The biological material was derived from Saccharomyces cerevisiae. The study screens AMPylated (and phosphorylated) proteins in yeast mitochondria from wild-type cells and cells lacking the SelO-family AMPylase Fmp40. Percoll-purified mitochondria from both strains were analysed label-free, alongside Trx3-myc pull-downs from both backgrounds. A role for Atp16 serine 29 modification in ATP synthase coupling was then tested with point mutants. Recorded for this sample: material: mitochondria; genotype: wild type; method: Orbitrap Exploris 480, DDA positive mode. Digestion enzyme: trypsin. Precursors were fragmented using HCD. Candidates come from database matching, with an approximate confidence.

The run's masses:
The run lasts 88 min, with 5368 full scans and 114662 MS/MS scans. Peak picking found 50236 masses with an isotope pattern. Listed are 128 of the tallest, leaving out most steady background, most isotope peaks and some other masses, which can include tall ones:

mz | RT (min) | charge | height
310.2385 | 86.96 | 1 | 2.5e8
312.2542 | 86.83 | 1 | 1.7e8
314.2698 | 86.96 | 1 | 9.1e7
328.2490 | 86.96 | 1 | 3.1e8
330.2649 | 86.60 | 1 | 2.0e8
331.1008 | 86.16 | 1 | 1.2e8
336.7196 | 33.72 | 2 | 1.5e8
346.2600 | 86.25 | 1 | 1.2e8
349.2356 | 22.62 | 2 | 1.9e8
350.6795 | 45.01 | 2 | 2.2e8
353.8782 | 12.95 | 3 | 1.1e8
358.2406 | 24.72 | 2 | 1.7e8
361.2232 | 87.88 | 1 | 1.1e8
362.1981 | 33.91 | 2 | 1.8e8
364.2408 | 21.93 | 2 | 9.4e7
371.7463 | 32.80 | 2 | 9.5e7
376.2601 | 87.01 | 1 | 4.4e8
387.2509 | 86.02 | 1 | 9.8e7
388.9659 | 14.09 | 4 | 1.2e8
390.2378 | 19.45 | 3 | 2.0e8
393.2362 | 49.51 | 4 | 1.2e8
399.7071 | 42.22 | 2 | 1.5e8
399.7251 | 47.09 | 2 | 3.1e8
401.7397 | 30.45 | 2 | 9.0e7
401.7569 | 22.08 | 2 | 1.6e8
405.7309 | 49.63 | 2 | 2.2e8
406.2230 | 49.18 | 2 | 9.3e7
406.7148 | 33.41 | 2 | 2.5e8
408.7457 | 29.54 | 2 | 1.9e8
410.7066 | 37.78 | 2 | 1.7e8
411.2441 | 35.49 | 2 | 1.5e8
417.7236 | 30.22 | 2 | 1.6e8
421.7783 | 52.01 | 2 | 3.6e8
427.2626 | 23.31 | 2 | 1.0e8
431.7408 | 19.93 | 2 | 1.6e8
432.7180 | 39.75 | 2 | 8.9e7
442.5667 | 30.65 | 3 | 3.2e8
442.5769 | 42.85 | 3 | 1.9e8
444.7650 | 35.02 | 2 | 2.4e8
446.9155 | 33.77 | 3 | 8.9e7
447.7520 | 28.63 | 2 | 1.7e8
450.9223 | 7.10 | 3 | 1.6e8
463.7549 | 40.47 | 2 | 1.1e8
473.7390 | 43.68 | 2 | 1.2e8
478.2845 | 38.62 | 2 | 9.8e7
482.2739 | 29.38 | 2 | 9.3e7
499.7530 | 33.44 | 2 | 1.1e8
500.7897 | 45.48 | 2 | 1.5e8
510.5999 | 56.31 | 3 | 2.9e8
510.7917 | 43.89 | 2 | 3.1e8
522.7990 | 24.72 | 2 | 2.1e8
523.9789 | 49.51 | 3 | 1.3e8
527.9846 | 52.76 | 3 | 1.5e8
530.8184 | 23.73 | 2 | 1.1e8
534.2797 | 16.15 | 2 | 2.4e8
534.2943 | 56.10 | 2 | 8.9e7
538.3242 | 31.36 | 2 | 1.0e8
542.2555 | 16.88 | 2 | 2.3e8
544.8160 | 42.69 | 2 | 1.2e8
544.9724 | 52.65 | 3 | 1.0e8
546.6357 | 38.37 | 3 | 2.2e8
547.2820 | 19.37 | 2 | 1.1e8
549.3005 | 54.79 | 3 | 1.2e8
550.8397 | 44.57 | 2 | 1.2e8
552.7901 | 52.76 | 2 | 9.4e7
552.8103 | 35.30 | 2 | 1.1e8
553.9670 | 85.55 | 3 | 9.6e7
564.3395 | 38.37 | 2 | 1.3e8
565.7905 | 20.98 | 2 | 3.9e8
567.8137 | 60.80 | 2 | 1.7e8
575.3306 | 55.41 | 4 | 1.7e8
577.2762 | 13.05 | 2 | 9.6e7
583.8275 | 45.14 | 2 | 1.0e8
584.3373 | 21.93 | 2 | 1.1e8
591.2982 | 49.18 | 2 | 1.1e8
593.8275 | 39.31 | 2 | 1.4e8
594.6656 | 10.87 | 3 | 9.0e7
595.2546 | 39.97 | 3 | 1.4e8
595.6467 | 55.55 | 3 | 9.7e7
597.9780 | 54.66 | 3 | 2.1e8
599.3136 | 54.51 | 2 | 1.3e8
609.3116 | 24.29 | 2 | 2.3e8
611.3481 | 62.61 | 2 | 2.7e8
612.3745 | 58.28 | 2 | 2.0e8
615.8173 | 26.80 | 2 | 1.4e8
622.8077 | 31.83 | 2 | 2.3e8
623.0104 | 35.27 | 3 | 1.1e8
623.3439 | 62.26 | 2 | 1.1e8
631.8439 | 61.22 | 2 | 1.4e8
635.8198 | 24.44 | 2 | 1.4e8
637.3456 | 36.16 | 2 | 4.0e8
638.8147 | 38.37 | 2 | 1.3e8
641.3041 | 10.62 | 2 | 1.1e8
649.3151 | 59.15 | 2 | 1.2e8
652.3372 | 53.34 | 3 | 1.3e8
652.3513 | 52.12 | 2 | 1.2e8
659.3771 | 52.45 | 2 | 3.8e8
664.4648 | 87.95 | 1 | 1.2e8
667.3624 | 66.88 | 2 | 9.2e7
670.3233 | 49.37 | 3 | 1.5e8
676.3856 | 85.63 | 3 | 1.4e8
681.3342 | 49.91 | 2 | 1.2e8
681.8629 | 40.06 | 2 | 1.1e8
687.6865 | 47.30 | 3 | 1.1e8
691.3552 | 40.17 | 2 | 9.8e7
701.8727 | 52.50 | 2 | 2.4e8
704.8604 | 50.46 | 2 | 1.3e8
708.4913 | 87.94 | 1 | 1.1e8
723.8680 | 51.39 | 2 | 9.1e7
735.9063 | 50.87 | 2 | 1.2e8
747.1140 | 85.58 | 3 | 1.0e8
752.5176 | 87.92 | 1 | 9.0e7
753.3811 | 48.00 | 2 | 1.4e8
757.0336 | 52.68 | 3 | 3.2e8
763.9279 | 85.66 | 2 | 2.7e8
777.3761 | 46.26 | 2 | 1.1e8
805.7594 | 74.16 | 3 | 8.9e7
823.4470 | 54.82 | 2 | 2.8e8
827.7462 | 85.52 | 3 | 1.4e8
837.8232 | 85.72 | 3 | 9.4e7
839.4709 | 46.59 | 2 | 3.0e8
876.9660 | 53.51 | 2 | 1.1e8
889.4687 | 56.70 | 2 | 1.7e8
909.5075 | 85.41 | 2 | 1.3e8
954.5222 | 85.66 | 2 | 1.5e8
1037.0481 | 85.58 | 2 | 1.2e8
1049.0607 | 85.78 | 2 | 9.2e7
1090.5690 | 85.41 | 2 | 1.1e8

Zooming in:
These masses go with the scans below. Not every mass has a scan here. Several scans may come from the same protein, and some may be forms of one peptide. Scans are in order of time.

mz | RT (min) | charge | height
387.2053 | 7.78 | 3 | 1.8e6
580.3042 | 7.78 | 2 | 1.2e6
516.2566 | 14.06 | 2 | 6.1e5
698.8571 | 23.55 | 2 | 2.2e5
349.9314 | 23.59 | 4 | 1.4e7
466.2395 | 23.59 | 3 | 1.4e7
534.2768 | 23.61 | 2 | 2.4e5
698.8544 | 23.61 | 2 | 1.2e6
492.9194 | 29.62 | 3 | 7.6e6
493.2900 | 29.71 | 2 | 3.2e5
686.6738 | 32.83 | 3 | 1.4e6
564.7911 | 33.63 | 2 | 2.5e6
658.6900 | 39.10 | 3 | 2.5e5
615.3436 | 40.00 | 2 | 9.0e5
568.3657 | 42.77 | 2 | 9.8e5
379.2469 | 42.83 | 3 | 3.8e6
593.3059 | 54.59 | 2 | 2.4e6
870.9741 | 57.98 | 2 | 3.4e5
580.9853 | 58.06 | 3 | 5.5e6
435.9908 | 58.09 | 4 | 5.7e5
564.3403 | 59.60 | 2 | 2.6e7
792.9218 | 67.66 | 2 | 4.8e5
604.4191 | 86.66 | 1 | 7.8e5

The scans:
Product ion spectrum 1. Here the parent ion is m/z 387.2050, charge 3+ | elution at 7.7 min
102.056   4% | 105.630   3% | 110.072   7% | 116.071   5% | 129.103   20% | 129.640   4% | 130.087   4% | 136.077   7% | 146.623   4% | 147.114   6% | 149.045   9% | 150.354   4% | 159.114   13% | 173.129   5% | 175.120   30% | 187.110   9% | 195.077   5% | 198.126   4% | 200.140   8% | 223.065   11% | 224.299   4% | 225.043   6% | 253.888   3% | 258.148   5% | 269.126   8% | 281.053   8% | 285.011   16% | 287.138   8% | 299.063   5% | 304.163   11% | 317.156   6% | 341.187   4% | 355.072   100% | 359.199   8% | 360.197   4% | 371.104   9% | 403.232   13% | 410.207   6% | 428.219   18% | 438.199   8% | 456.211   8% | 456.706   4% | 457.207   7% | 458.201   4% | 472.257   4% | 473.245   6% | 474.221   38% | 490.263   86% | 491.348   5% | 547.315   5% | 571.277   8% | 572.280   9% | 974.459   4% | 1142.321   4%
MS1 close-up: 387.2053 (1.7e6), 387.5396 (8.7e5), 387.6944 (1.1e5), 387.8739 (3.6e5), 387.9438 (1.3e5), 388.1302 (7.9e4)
Ranking:
1. KETDPVSVER - 0.99
Matched peaks: y4 490.263; b4 474.221; y1 175.120; y3 403.232; y2 304.163; y2-NH3 287.138; b3 359.199; b5 571.277; b4-H2O 456.211; b2 258.148; y4-H2O 472.257; imm. E 102.056; b3-H2O 341.187

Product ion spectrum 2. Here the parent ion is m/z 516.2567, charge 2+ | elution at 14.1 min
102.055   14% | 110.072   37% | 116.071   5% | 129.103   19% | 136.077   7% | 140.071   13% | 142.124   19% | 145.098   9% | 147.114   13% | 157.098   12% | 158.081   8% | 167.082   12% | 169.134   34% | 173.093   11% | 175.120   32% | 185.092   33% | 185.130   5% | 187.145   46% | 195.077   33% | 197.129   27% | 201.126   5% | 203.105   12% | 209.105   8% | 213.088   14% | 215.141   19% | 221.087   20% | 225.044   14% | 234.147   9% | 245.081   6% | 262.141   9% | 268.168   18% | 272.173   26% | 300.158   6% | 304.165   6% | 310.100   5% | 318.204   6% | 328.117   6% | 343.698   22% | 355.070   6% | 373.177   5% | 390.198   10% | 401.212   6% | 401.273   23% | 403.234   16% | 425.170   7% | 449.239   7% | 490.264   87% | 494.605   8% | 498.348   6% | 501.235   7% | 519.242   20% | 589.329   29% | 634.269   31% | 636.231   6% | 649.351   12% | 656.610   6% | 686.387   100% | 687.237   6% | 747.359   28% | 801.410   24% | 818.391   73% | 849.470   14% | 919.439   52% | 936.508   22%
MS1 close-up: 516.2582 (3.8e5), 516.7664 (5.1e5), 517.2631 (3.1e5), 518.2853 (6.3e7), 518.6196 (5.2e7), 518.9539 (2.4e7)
Relative to scan 1, the neutral mass is about 128.09 Da lighter. The peaks in common include scan 1's y1, y2, y3 and y4.
Ranking:
1. ETDPVSVER - 0.99
Matched peaks: y6 686.387; y4 490.264; y1 175.120; y5 589.329; y7 801.410; y6++ 343.698; y3 403.234; a1 102.055; b2-H2O 213.088; a2 203.105; b4-H2O 425.170; b3-H2O 328.117; y2 304.165; y7++ 401.212
Probably co-isolated: ITALDEQDK (2+, m/z 516.77): y1 147.114; b2 215.141; y2 262.141; y3 390.198; y4 519.242; y5 634.269; y6 747.359; y7 818.391; y8 919.439

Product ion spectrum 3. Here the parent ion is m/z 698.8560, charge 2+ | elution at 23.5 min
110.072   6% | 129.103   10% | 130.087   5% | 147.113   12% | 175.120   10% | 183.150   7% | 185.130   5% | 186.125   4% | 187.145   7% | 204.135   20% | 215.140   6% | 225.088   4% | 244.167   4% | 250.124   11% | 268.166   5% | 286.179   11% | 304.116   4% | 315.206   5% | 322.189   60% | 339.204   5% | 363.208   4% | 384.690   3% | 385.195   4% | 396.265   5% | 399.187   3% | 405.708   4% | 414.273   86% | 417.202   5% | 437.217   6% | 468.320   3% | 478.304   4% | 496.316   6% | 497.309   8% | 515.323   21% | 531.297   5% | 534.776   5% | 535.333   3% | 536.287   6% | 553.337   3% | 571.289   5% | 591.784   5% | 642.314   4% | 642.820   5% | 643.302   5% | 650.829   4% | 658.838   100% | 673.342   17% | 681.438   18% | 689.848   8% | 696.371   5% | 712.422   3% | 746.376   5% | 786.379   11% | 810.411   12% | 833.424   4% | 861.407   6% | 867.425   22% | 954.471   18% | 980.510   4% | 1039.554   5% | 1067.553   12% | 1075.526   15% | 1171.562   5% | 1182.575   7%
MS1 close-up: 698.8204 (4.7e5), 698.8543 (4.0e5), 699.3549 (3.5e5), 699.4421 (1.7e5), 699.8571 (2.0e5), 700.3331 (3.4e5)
Ranking:
1. LTDSLGHHVDFR - 0.99
Matched peaks: y2 322.189; y7 867.425; y5 673.342; b10 1075.526; y9 1067.553; y6 810.411; y1 175.120; p-H2O++ 689.848; a2 187.145; y10 1182.575; imm. H 110.072; y4 536.287; y3 437.217; b2 215.140; y11++ 13C 642.820; y10++ 591.784; b4 417.202; y8 980.510; int(TDS) 304.116; y6++ 405.708; y11++ 642.314; b4-H2O 399.187

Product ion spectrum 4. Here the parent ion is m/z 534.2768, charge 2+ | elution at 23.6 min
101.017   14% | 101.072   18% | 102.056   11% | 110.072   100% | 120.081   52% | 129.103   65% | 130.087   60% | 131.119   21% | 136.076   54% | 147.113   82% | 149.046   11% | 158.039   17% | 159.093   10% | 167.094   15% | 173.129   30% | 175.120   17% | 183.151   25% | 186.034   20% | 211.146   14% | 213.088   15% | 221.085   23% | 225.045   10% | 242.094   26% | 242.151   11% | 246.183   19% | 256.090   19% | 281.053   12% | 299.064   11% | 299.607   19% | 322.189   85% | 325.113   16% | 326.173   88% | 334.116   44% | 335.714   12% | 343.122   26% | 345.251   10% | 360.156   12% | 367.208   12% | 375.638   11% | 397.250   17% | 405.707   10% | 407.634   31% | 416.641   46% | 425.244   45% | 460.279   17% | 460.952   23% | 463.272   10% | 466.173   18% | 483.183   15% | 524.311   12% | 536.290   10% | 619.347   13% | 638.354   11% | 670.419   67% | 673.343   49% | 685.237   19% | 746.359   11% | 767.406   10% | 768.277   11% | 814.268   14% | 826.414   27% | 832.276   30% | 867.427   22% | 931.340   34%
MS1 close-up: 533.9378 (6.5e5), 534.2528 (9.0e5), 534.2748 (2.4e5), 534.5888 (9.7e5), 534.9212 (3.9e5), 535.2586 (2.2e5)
Against scan 3, the neutral mass is about 329.16 Da lighter. Shared peaks include scan 3's y1, y2, y4, y5, y6++ and y7. Shifted by that mass: that scan's b10 to 746.359 (b7 here).
Ranking:
1. SLGHHVDFR - 0.85
Matched peaks: imm. H 110.072; y2 322.189; imm. F 120.081; y5 673.343; a2 173.129; y7 867.427; y1 175.120; b7 746.359; y4 536.290; y6++ 405.707

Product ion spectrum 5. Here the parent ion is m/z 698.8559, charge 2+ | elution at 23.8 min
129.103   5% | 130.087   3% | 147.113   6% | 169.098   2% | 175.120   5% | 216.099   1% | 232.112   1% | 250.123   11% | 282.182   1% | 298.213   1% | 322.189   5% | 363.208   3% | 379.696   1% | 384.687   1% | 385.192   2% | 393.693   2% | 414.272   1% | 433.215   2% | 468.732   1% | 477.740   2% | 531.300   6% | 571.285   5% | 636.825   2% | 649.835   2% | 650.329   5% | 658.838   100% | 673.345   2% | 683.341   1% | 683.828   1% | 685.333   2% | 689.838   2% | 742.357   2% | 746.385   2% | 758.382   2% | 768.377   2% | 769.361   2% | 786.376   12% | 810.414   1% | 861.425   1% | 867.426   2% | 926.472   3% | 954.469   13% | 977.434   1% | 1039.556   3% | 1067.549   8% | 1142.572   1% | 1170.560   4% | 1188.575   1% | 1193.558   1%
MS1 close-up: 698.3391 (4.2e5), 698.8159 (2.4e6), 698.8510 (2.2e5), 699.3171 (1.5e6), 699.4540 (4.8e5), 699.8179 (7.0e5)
The same precursor as scan 3 and at about the same time. The peaks in common include scan 3's y1, y2, y5, y7 and y9.
Ranking:
1. LTDSLGHHVDFR - 0.85
2. LTDLSGHHVDFR - 0.05
Matched peaks for the first candidate: y9 1067.549; y2 322.189; y1 175.120; y7 867.426; y5 673.345; b8 861.425

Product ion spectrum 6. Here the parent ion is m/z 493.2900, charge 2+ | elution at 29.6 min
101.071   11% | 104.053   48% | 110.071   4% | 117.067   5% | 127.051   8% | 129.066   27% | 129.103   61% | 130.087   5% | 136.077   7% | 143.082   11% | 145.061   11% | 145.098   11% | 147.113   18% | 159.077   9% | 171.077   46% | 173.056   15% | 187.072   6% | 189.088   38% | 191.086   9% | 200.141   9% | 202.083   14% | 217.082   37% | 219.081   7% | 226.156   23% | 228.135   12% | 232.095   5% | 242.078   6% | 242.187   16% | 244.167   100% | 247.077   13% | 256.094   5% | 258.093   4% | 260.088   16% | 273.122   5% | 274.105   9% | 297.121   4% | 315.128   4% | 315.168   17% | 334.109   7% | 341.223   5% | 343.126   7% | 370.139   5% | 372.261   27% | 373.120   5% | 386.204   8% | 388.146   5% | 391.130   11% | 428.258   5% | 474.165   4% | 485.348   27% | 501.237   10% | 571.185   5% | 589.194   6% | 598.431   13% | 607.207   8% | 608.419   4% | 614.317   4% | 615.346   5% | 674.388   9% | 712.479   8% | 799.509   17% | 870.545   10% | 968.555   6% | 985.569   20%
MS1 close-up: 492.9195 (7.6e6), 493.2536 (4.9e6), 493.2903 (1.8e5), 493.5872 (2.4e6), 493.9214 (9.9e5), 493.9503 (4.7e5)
Ranking:
1. DASNILKPK - 0.99
Matched peaks: y2 244.167; y1-H2O 129.103; y4 485.348; y3 372.261; y2-H2O 226.156; p 985.569; y1 147.113; y7 799.509; int(SNI) 315.168; y5 598.431; y8 870.545; b5 501.237; b3 274.105; a2 159.077; y6 712.479; int(ASNI) 386.204; b2 187.072; b4 388.146; y1-NH3 130.087; b3-H2O 256.094; int(ASN) 273.122; b4-H2O 370.139; b6 614.317

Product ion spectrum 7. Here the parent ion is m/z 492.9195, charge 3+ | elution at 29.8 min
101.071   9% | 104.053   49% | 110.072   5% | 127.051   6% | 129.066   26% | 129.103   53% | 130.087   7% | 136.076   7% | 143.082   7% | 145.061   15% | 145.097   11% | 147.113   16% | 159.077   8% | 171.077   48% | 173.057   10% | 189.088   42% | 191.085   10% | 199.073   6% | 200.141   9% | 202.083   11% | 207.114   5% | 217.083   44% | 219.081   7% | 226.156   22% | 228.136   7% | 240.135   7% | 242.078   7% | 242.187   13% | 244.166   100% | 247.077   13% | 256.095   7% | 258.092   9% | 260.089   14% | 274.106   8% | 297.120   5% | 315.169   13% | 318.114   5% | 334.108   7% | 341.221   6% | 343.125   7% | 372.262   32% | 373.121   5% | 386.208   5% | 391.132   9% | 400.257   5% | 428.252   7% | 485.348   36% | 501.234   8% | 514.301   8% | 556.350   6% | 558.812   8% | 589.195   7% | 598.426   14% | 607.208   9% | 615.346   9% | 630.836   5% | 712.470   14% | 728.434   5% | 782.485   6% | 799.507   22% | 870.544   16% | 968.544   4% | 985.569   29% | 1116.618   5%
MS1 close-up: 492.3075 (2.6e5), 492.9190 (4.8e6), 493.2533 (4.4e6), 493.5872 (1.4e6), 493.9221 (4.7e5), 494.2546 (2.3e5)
Against scan 6, the neutral mass is about 491.17 Da heavier. Shared peaks include scan 6's y1, y2, y3, y4, y5, y6, y7 and y8.
Ranking:
1. TDGSMDASNILKPK - 0.99
Matched peaks: y2 244.166; y1-H2O 129.103; imm. M 104.053; b2 217.083; a2 189.088; y4 485.348; y3 372.262; y9 985.569; y2-H2O 226.156; y7 799.507; y8 870.544; y1 147.113; int(GS) 145.061; int(DGS) 260.089; y6 712.470; y5 598.426; int(SNI) 315.169; int(LK) 242.187; int(MD) 247.077; int(SN) 202.083; int(SM-CO) 191.085; int(DG) 173.057; b6 607.208; int(DGSM) 391.132; int(NI-CO) 200.141; int(AS) 159.077; y10++ 558.812; b3 274.106; b3-H2O 256.095; y1-NH3 130.087; int(DGS-H2O) 242.078; int(SNIL) 428.252; int(NI) 228.136; int(SMD) 334.108; b6-H2O 589.195; int(SM) 219.081; b4-H2O 343.125; b2-H2O 199.073; int(GS-H2O) 127.051; y7-NH3 782.485; int(NIL) 341.221; y7++ 400.257; y12++ 630.836; int(ASNI) 386.208; int(MDA) 318.114; y10 1116.618; y9-NH3 968.544

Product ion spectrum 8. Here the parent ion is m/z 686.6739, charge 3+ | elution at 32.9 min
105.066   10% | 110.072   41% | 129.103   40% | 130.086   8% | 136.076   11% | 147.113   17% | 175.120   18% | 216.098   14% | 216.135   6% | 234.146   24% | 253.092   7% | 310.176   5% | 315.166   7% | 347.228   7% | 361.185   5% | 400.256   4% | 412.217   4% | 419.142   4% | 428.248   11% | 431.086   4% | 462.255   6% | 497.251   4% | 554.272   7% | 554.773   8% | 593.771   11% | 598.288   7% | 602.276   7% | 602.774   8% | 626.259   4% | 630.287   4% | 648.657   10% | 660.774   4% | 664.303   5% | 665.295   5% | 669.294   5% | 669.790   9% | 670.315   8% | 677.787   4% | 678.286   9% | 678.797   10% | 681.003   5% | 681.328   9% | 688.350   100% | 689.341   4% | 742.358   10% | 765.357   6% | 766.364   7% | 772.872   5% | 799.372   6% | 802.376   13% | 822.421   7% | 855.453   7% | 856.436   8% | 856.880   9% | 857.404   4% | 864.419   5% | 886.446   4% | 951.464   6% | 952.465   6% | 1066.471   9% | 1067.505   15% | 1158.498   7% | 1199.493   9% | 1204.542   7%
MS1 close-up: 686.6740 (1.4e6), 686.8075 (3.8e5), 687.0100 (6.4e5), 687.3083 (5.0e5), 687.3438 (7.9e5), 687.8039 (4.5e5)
Ranking:
1. DGDKVNLLHDSVTSDDISK - 0.99
Matched peaks: imm. H 110.072; y1-H2O 129.103; y2 234.146; y1 147.113; y11-NH3++ 593.771; b7 742.358; y10 1066.471; y11++ 13C 602.774; b10++ 13C 554.773; y1-NH3 130.086; b8 855.453; y11++ 602.276; b10++ 554.272; y3 347.228; y7 765.357; y2-H2O 216.135; y4 462.255; y9 13C 952.465; y9 951.464; y6 664.303; p-NH3+++ 681.003; y8 864.419; int(TSDD) 419.142; b13-NH3++ 689.341

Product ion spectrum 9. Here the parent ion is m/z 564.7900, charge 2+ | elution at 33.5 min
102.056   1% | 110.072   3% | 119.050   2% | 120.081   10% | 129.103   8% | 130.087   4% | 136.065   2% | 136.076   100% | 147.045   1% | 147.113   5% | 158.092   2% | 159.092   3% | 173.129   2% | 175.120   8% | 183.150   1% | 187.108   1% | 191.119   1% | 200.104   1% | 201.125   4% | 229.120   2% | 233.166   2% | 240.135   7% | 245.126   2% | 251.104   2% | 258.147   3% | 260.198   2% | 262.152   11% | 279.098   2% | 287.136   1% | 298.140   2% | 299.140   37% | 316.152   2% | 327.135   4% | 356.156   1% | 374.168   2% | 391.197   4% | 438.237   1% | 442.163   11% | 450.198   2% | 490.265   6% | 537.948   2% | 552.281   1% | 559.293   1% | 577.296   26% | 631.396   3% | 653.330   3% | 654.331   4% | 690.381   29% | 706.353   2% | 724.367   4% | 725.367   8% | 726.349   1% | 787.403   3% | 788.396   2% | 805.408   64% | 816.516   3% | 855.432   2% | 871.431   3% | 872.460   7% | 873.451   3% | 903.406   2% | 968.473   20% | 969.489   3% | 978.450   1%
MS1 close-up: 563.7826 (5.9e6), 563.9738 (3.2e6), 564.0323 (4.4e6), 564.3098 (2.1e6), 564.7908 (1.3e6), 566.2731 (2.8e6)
Ranking:
1. GSLFATNYQK - 0.99
Matched peaks: imm. Y 136.076; b6 577.296; imm. F 120.081; y1-H2O 129.103; b3-H2O 240.135; y1 147.113; y6 724.367; y1-NH3 130.087; y5 653.330; b3 258.147; y7 871.431; int(ATNY) 450.198; y6-H2O 706.353; y3 438.237; y4 552.281; int(ATN) 287.136; b6-H2O 559.293

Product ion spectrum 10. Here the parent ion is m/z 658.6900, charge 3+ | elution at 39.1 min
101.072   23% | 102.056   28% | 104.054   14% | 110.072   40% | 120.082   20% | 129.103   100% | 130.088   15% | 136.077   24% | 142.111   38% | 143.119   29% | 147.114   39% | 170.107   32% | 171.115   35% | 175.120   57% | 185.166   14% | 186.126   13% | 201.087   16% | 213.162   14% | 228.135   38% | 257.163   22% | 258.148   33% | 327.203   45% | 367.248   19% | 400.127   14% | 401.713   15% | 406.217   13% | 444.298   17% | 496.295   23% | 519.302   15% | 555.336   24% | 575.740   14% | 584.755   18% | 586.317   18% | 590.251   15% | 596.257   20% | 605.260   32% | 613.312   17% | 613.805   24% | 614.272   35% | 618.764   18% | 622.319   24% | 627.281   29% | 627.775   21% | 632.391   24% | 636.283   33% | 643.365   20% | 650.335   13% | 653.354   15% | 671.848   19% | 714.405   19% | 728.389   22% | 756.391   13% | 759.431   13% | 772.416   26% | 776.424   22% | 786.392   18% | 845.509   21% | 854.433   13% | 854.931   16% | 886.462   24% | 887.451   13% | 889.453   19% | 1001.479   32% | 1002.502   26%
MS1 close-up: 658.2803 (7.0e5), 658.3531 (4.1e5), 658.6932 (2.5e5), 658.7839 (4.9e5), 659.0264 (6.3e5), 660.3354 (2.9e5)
Ranking:
1. RPIEFENDKNVLLMQK - 0.99
Matched peaks: y1-H2O 129.103; b3-H2O++ 175.120; int(NVL) 327.203; y1 147.114; y2-NH3 258.148; b8 1001.479; imm. E 102.056; b6 772.416; y5 632.391; b10++ 622.319; b10-NH3++ 613.805; b7 886.462; imm. Q 101.072; b4 496.295; b13-NH3++ 776.424; y2-H2O 257.163; b12++ 728.389; y7 845.509; imm. F 120.082; b5 643.365; b11++ 671.848; b3 367.248; b10-H2O++ 613.312; y1-NH3 130.088; y4 519.302; imm. M 104.054; y3 406.217

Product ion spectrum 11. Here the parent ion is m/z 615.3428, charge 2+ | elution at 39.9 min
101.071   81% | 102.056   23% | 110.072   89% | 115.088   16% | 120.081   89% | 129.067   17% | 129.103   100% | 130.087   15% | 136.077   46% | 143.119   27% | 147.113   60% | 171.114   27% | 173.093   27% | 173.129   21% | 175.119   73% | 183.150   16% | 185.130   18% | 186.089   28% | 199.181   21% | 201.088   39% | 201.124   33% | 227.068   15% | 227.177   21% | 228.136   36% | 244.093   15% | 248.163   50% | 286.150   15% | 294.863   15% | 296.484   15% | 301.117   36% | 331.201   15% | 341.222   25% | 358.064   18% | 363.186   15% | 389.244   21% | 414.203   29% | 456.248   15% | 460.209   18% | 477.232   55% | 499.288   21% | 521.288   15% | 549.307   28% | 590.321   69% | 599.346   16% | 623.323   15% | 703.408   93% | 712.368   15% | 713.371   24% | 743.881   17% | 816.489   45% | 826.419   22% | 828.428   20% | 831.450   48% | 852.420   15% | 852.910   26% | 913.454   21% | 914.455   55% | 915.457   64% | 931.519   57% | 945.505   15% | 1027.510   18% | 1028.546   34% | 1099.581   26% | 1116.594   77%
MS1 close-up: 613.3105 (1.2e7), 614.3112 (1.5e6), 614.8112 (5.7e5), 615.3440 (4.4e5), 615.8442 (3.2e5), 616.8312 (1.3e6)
Ranking:
1. IGQDILLNDTK - 0.99
Matched peaks: y1-H2O 129.103; y6 703.408; imm. Q 101.071; y10 1116.594; y5 590.321; y1 147.113; y8 931.519; y4 477.232; y2 248.163; y7 816.489; int(GQD) 301.117; b4 414.203; a2 143.119; b2 171.114; y10-NH3 1099.581; int(LLN) 341.222; y4-NH3 460.209; y9-H2O++ 521.288; y1-NH3 130.087; y3 363.186; int(LLND) 456.248

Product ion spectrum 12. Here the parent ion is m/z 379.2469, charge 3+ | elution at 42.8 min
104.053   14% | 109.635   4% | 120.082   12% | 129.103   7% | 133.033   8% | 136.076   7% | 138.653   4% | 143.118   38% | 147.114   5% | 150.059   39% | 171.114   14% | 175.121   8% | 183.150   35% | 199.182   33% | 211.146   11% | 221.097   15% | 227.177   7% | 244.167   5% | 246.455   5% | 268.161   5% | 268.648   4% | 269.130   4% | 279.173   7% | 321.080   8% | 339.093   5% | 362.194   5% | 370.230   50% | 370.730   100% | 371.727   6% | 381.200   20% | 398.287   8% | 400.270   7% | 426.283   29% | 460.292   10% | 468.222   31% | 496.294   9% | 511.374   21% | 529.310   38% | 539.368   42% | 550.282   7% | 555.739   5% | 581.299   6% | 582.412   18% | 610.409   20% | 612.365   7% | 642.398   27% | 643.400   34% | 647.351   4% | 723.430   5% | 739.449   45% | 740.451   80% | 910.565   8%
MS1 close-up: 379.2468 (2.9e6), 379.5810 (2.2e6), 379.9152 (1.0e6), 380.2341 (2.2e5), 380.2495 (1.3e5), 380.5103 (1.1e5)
Ranking:
1. ILGLPIERPK - 0.99
Matched peaks: y6++ 370.230; y6 739.449; y4 529.310; a2 199.182; y5 642.398; int(PIER) 496.294; b2 227.177; y3 400.270; y1-H2O 129.103; y1 147.114; y2 244.167

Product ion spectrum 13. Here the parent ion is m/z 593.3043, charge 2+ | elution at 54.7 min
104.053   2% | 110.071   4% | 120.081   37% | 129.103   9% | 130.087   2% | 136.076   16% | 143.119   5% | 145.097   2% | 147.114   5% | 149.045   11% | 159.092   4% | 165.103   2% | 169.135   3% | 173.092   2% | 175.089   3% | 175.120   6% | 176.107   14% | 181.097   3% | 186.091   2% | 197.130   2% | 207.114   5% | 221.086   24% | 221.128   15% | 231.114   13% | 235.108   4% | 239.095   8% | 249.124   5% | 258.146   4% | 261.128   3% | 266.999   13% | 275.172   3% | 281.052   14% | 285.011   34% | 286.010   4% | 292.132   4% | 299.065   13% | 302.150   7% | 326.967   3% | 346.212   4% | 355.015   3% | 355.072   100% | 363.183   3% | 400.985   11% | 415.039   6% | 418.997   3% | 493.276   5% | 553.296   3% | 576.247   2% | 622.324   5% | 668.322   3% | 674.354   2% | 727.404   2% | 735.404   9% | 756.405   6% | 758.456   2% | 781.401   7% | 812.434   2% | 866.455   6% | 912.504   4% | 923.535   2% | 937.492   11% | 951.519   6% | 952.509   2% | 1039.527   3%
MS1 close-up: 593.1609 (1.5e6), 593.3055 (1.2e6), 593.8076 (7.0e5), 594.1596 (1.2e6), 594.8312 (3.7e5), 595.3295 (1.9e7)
Ranking:
1. FTAMLEFAQK - 0.99
Matched peaks: imm. F 120.081; a2 221.128; b2-H2O 231.114; y8 937.492; y6 735.404; y1-H2O 129.103; b3-H2O 302.150; y7 866.455; y4 493.276; y1 147.114; b2 249.124; y5 622.324; y3 346.212; y2-NH3 258.146; y2 275.172; imm. M 104.053; y1-NH3 130.087

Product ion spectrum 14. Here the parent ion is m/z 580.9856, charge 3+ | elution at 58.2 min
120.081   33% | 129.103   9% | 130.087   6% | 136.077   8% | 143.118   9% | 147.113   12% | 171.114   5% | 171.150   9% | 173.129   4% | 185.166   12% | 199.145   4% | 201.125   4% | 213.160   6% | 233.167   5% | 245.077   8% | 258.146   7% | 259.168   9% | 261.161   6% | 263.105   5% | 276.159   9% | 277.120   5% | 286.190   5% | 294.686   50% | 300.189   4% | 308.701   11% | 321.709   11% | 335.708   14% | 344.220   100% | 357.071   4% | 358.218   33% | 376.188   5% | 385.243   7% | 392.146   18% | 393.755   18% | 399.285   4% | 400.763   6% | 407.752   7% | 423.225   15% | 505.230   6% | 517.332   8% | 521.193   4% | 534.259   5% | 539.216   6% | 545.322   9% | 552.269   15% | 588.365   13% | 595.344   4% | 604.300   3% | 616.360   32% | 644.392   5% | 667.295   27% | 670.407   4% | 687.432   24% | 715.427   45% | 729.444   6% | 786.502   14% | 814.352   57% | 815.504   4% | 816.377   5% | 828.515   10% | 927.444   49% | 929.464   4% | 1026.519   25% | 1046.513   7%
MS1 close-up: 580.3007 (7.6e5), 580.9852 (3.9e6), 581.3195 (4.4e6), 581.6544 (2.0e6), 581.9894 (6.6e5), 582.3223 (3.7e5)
Ranking:
1. RKPYAVVLFDEFEK - 0.99
Matched peaks: y7 927.444; b6 715.427; b6++ 358.218; imm. F 120.081; b5 616.360; y5 667.295; y8 1026.519; a6 687.432; int(FDE) 392.146; y4 552.269; y3 423.225; a5 588.365; y1 147.113; int(VL-CO) 185.166; y1-H2O 129.103; int(VV-CO) 171.150; y2 276.159; int(AV-CO) 143.118; b4 545.322; int(DE) 245.077; imm. Y 136.077; y2-H2O 258.146; b7++ 407.752; int(FDEF) 539.216; y1-NH3 130.087; int(LF) 261.161; int(LFDE) 505.230; int(VL) 213.160; int(EF) 277.120; y4-H2O 534.259; int(FD) 263.105; int(LFD) 376.188; int(LF-CO) 233.167; int(AV) 171.114; int(DEFE) 521.193; b10++ 595.344; int(VV) 199.145

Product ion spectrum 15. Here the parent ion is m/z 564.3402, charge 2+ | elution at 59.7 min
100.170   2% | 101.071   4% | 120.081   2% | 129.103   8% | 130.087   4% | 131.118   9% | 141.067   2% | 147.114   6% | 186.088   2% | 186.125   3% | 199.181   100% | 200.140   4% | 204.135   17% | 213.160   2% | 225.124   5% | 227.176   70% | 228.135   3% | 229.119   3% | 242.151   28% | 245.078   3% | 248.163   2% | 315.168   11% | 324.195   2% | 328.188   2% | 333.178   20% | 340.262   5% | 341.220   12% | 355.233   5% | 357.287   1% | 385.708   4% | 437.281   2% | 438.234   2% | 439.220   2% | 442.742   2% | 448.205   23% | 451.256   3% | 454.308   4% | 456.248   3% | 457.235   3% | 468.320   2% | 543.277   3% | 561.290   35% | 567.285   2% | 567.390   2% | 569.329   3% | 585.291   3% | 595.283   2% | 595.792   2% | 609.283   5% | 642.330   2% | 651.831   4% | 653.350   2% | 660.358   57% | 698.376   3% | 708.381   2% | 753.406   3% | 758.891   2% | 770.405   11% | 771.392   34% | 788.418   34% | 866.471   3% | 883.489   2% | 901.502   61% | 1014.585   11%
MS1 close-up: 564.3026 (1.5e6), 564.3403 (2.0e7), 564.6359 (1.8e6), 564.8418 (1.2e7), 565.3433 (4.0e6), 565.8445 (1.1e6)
Ranking:
1. LLLQVLDEGK - 0.99
Matched peaks: a2 199.181; b2 227.176; y8 901.502; y6 660.358; y5 561.290; y7-NH3 771.392; y7 788.418; int(LQ) 242.151; y4 448.205; y3 333.178; y2 204.135; int(LQV) 341.220; y9 1014.585; y3-H2O 315.168; y7-H2O 770.405; y1-H2O 129.103; y1 147.114; int(LLQ) 355.233; b3 340.262; y7-H2O++ 385.708; imm. Q 101.071; int(LLQV) 454.308; int(QV-CO) 200.140; y1-NH3 130.087; int(QV) 228.135; int(DE) 245.078; int(QVLD) 456.248; y5-H2O 543.277; y8++ 451.256; y2-H2O 186.125; int(LD) 229.119; b4 468.320; b5 567.390; int(VLD) 328.188; y8-NH3++ 442.742; int(VL) 213.160; y8-H2O 883.489

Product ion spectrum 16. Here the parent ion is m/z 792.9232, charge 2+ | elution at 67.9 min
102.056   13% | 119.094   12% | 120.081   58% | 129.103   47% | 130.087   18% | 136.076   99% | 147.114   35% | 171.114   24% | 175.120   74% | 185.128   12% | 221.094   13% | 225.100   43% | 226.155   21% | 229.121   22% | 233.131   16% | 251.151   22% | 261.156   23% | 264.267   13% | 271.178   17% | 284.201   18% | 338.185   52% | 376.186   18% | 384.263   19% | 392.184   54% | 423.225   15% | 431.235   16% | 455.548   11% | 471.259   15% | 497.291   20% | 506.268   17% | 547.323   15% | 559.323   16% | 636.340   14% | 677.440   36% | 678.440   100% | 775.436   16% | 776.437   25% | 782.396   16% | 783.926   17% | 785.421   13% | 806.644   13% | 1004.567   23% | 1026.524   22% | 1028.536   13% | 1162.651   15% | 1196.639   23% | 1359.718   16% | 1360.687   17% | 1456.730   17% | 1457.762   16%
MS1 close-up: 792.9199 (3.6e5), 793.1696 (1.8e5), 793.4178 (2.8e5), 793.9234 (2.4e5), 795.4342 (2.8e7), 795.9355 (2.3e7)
Against scan 14, the neutral mass is about 156.10 Da lighter. The peaks in common include scan 14's y1, y3 and y8. Shifted by that mass: that scan's b6 to 559.323 (b5 here).
Ranking:
1. KPYAVVLFDEFEK - 0.99
Matched peaks: imm. Y 136.076; imm. F 120.081; y1-H2O 129.103; y1 147.114; y10 1196.639; y8 1026.524; b2 226.155; y1-NH3 130.087; int(LFD) 376.186; y12 1456.730; p-H2O++ 783.926; b5 559.323; y3 423.225; imm. E 102.056

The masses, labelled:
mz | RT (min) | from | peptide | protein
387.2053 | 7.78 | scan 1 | KETDPVSVER | HSP78
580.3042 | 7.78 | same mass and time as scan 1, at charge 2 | KETDPVSVER | HSP78
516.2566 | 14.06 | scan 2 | ETDPVSVER | HSP78
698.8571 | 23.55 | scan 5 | LTDSLGHHVDFR | HSP78
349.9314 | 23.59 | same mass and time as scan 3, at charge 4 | LTDSLGHHVDFR | HSP78
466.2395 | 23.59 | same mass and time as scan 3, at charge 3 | LTDSLGHHVDFR | HSP78
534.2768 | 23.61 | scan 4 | SLGHHVDFR | HSP78
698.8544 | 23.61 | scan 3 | LTDSLGHHVDFR | HSP78
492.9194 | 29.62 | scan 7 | TDGSMDASNILKPK | HSP78
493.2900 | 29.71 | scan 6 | DASNILKPK | HSP78
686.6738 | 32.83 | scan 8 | DGDKVNLLHDSVTSDDISK | HSP78
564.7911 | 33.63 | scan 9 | GSLFATNYQK | CIT3
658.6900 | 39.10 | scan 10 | RPIEFENDKNVLLMQK | CIT3
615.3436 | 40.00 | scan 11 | IGQDILLNDTK | HSP78
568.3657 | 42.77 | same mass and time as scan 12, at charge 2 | ILGLPIERPK | CIT3
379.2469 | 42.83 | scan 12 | ILGLPIERPK | CIT3
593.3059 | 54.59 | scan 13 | FTAMLEFAQK | CIT3
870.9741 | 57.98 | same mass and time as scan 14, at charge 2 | RKPYAVVLFDEFEK | HSP78
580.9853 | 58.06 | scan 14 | RKPYAVVLFDEFEK | HSP78
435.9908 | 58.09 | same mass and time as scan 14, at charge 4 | RKPYAVVLFDEFEK | HSP78
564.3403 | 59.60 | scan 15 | LLLQVLDEGK | HSP78
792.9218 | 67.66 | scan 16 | KPYAVVLFDEFEK | HSP78
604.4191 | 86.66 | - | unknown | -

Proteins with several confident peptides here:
- Scans 1, 2, 3, 4, 5, 6, 7, 8, 11, 14, 15 and 16: 11 peptides of Heat shock protein 78, mitochondrial (HSP78, P33416). These scans cover residues 226-239, 366-375, 456-474, 604-617, 625-646 and 656-666 of its 811 residues.
- Scans 9, 10, 12 and 13: 4 peptides of Citrate synthase 3, mitochondrial (CIT3, P43635). These scans cover residues 176-185, 371-396 and 458-467 of its 486 residues.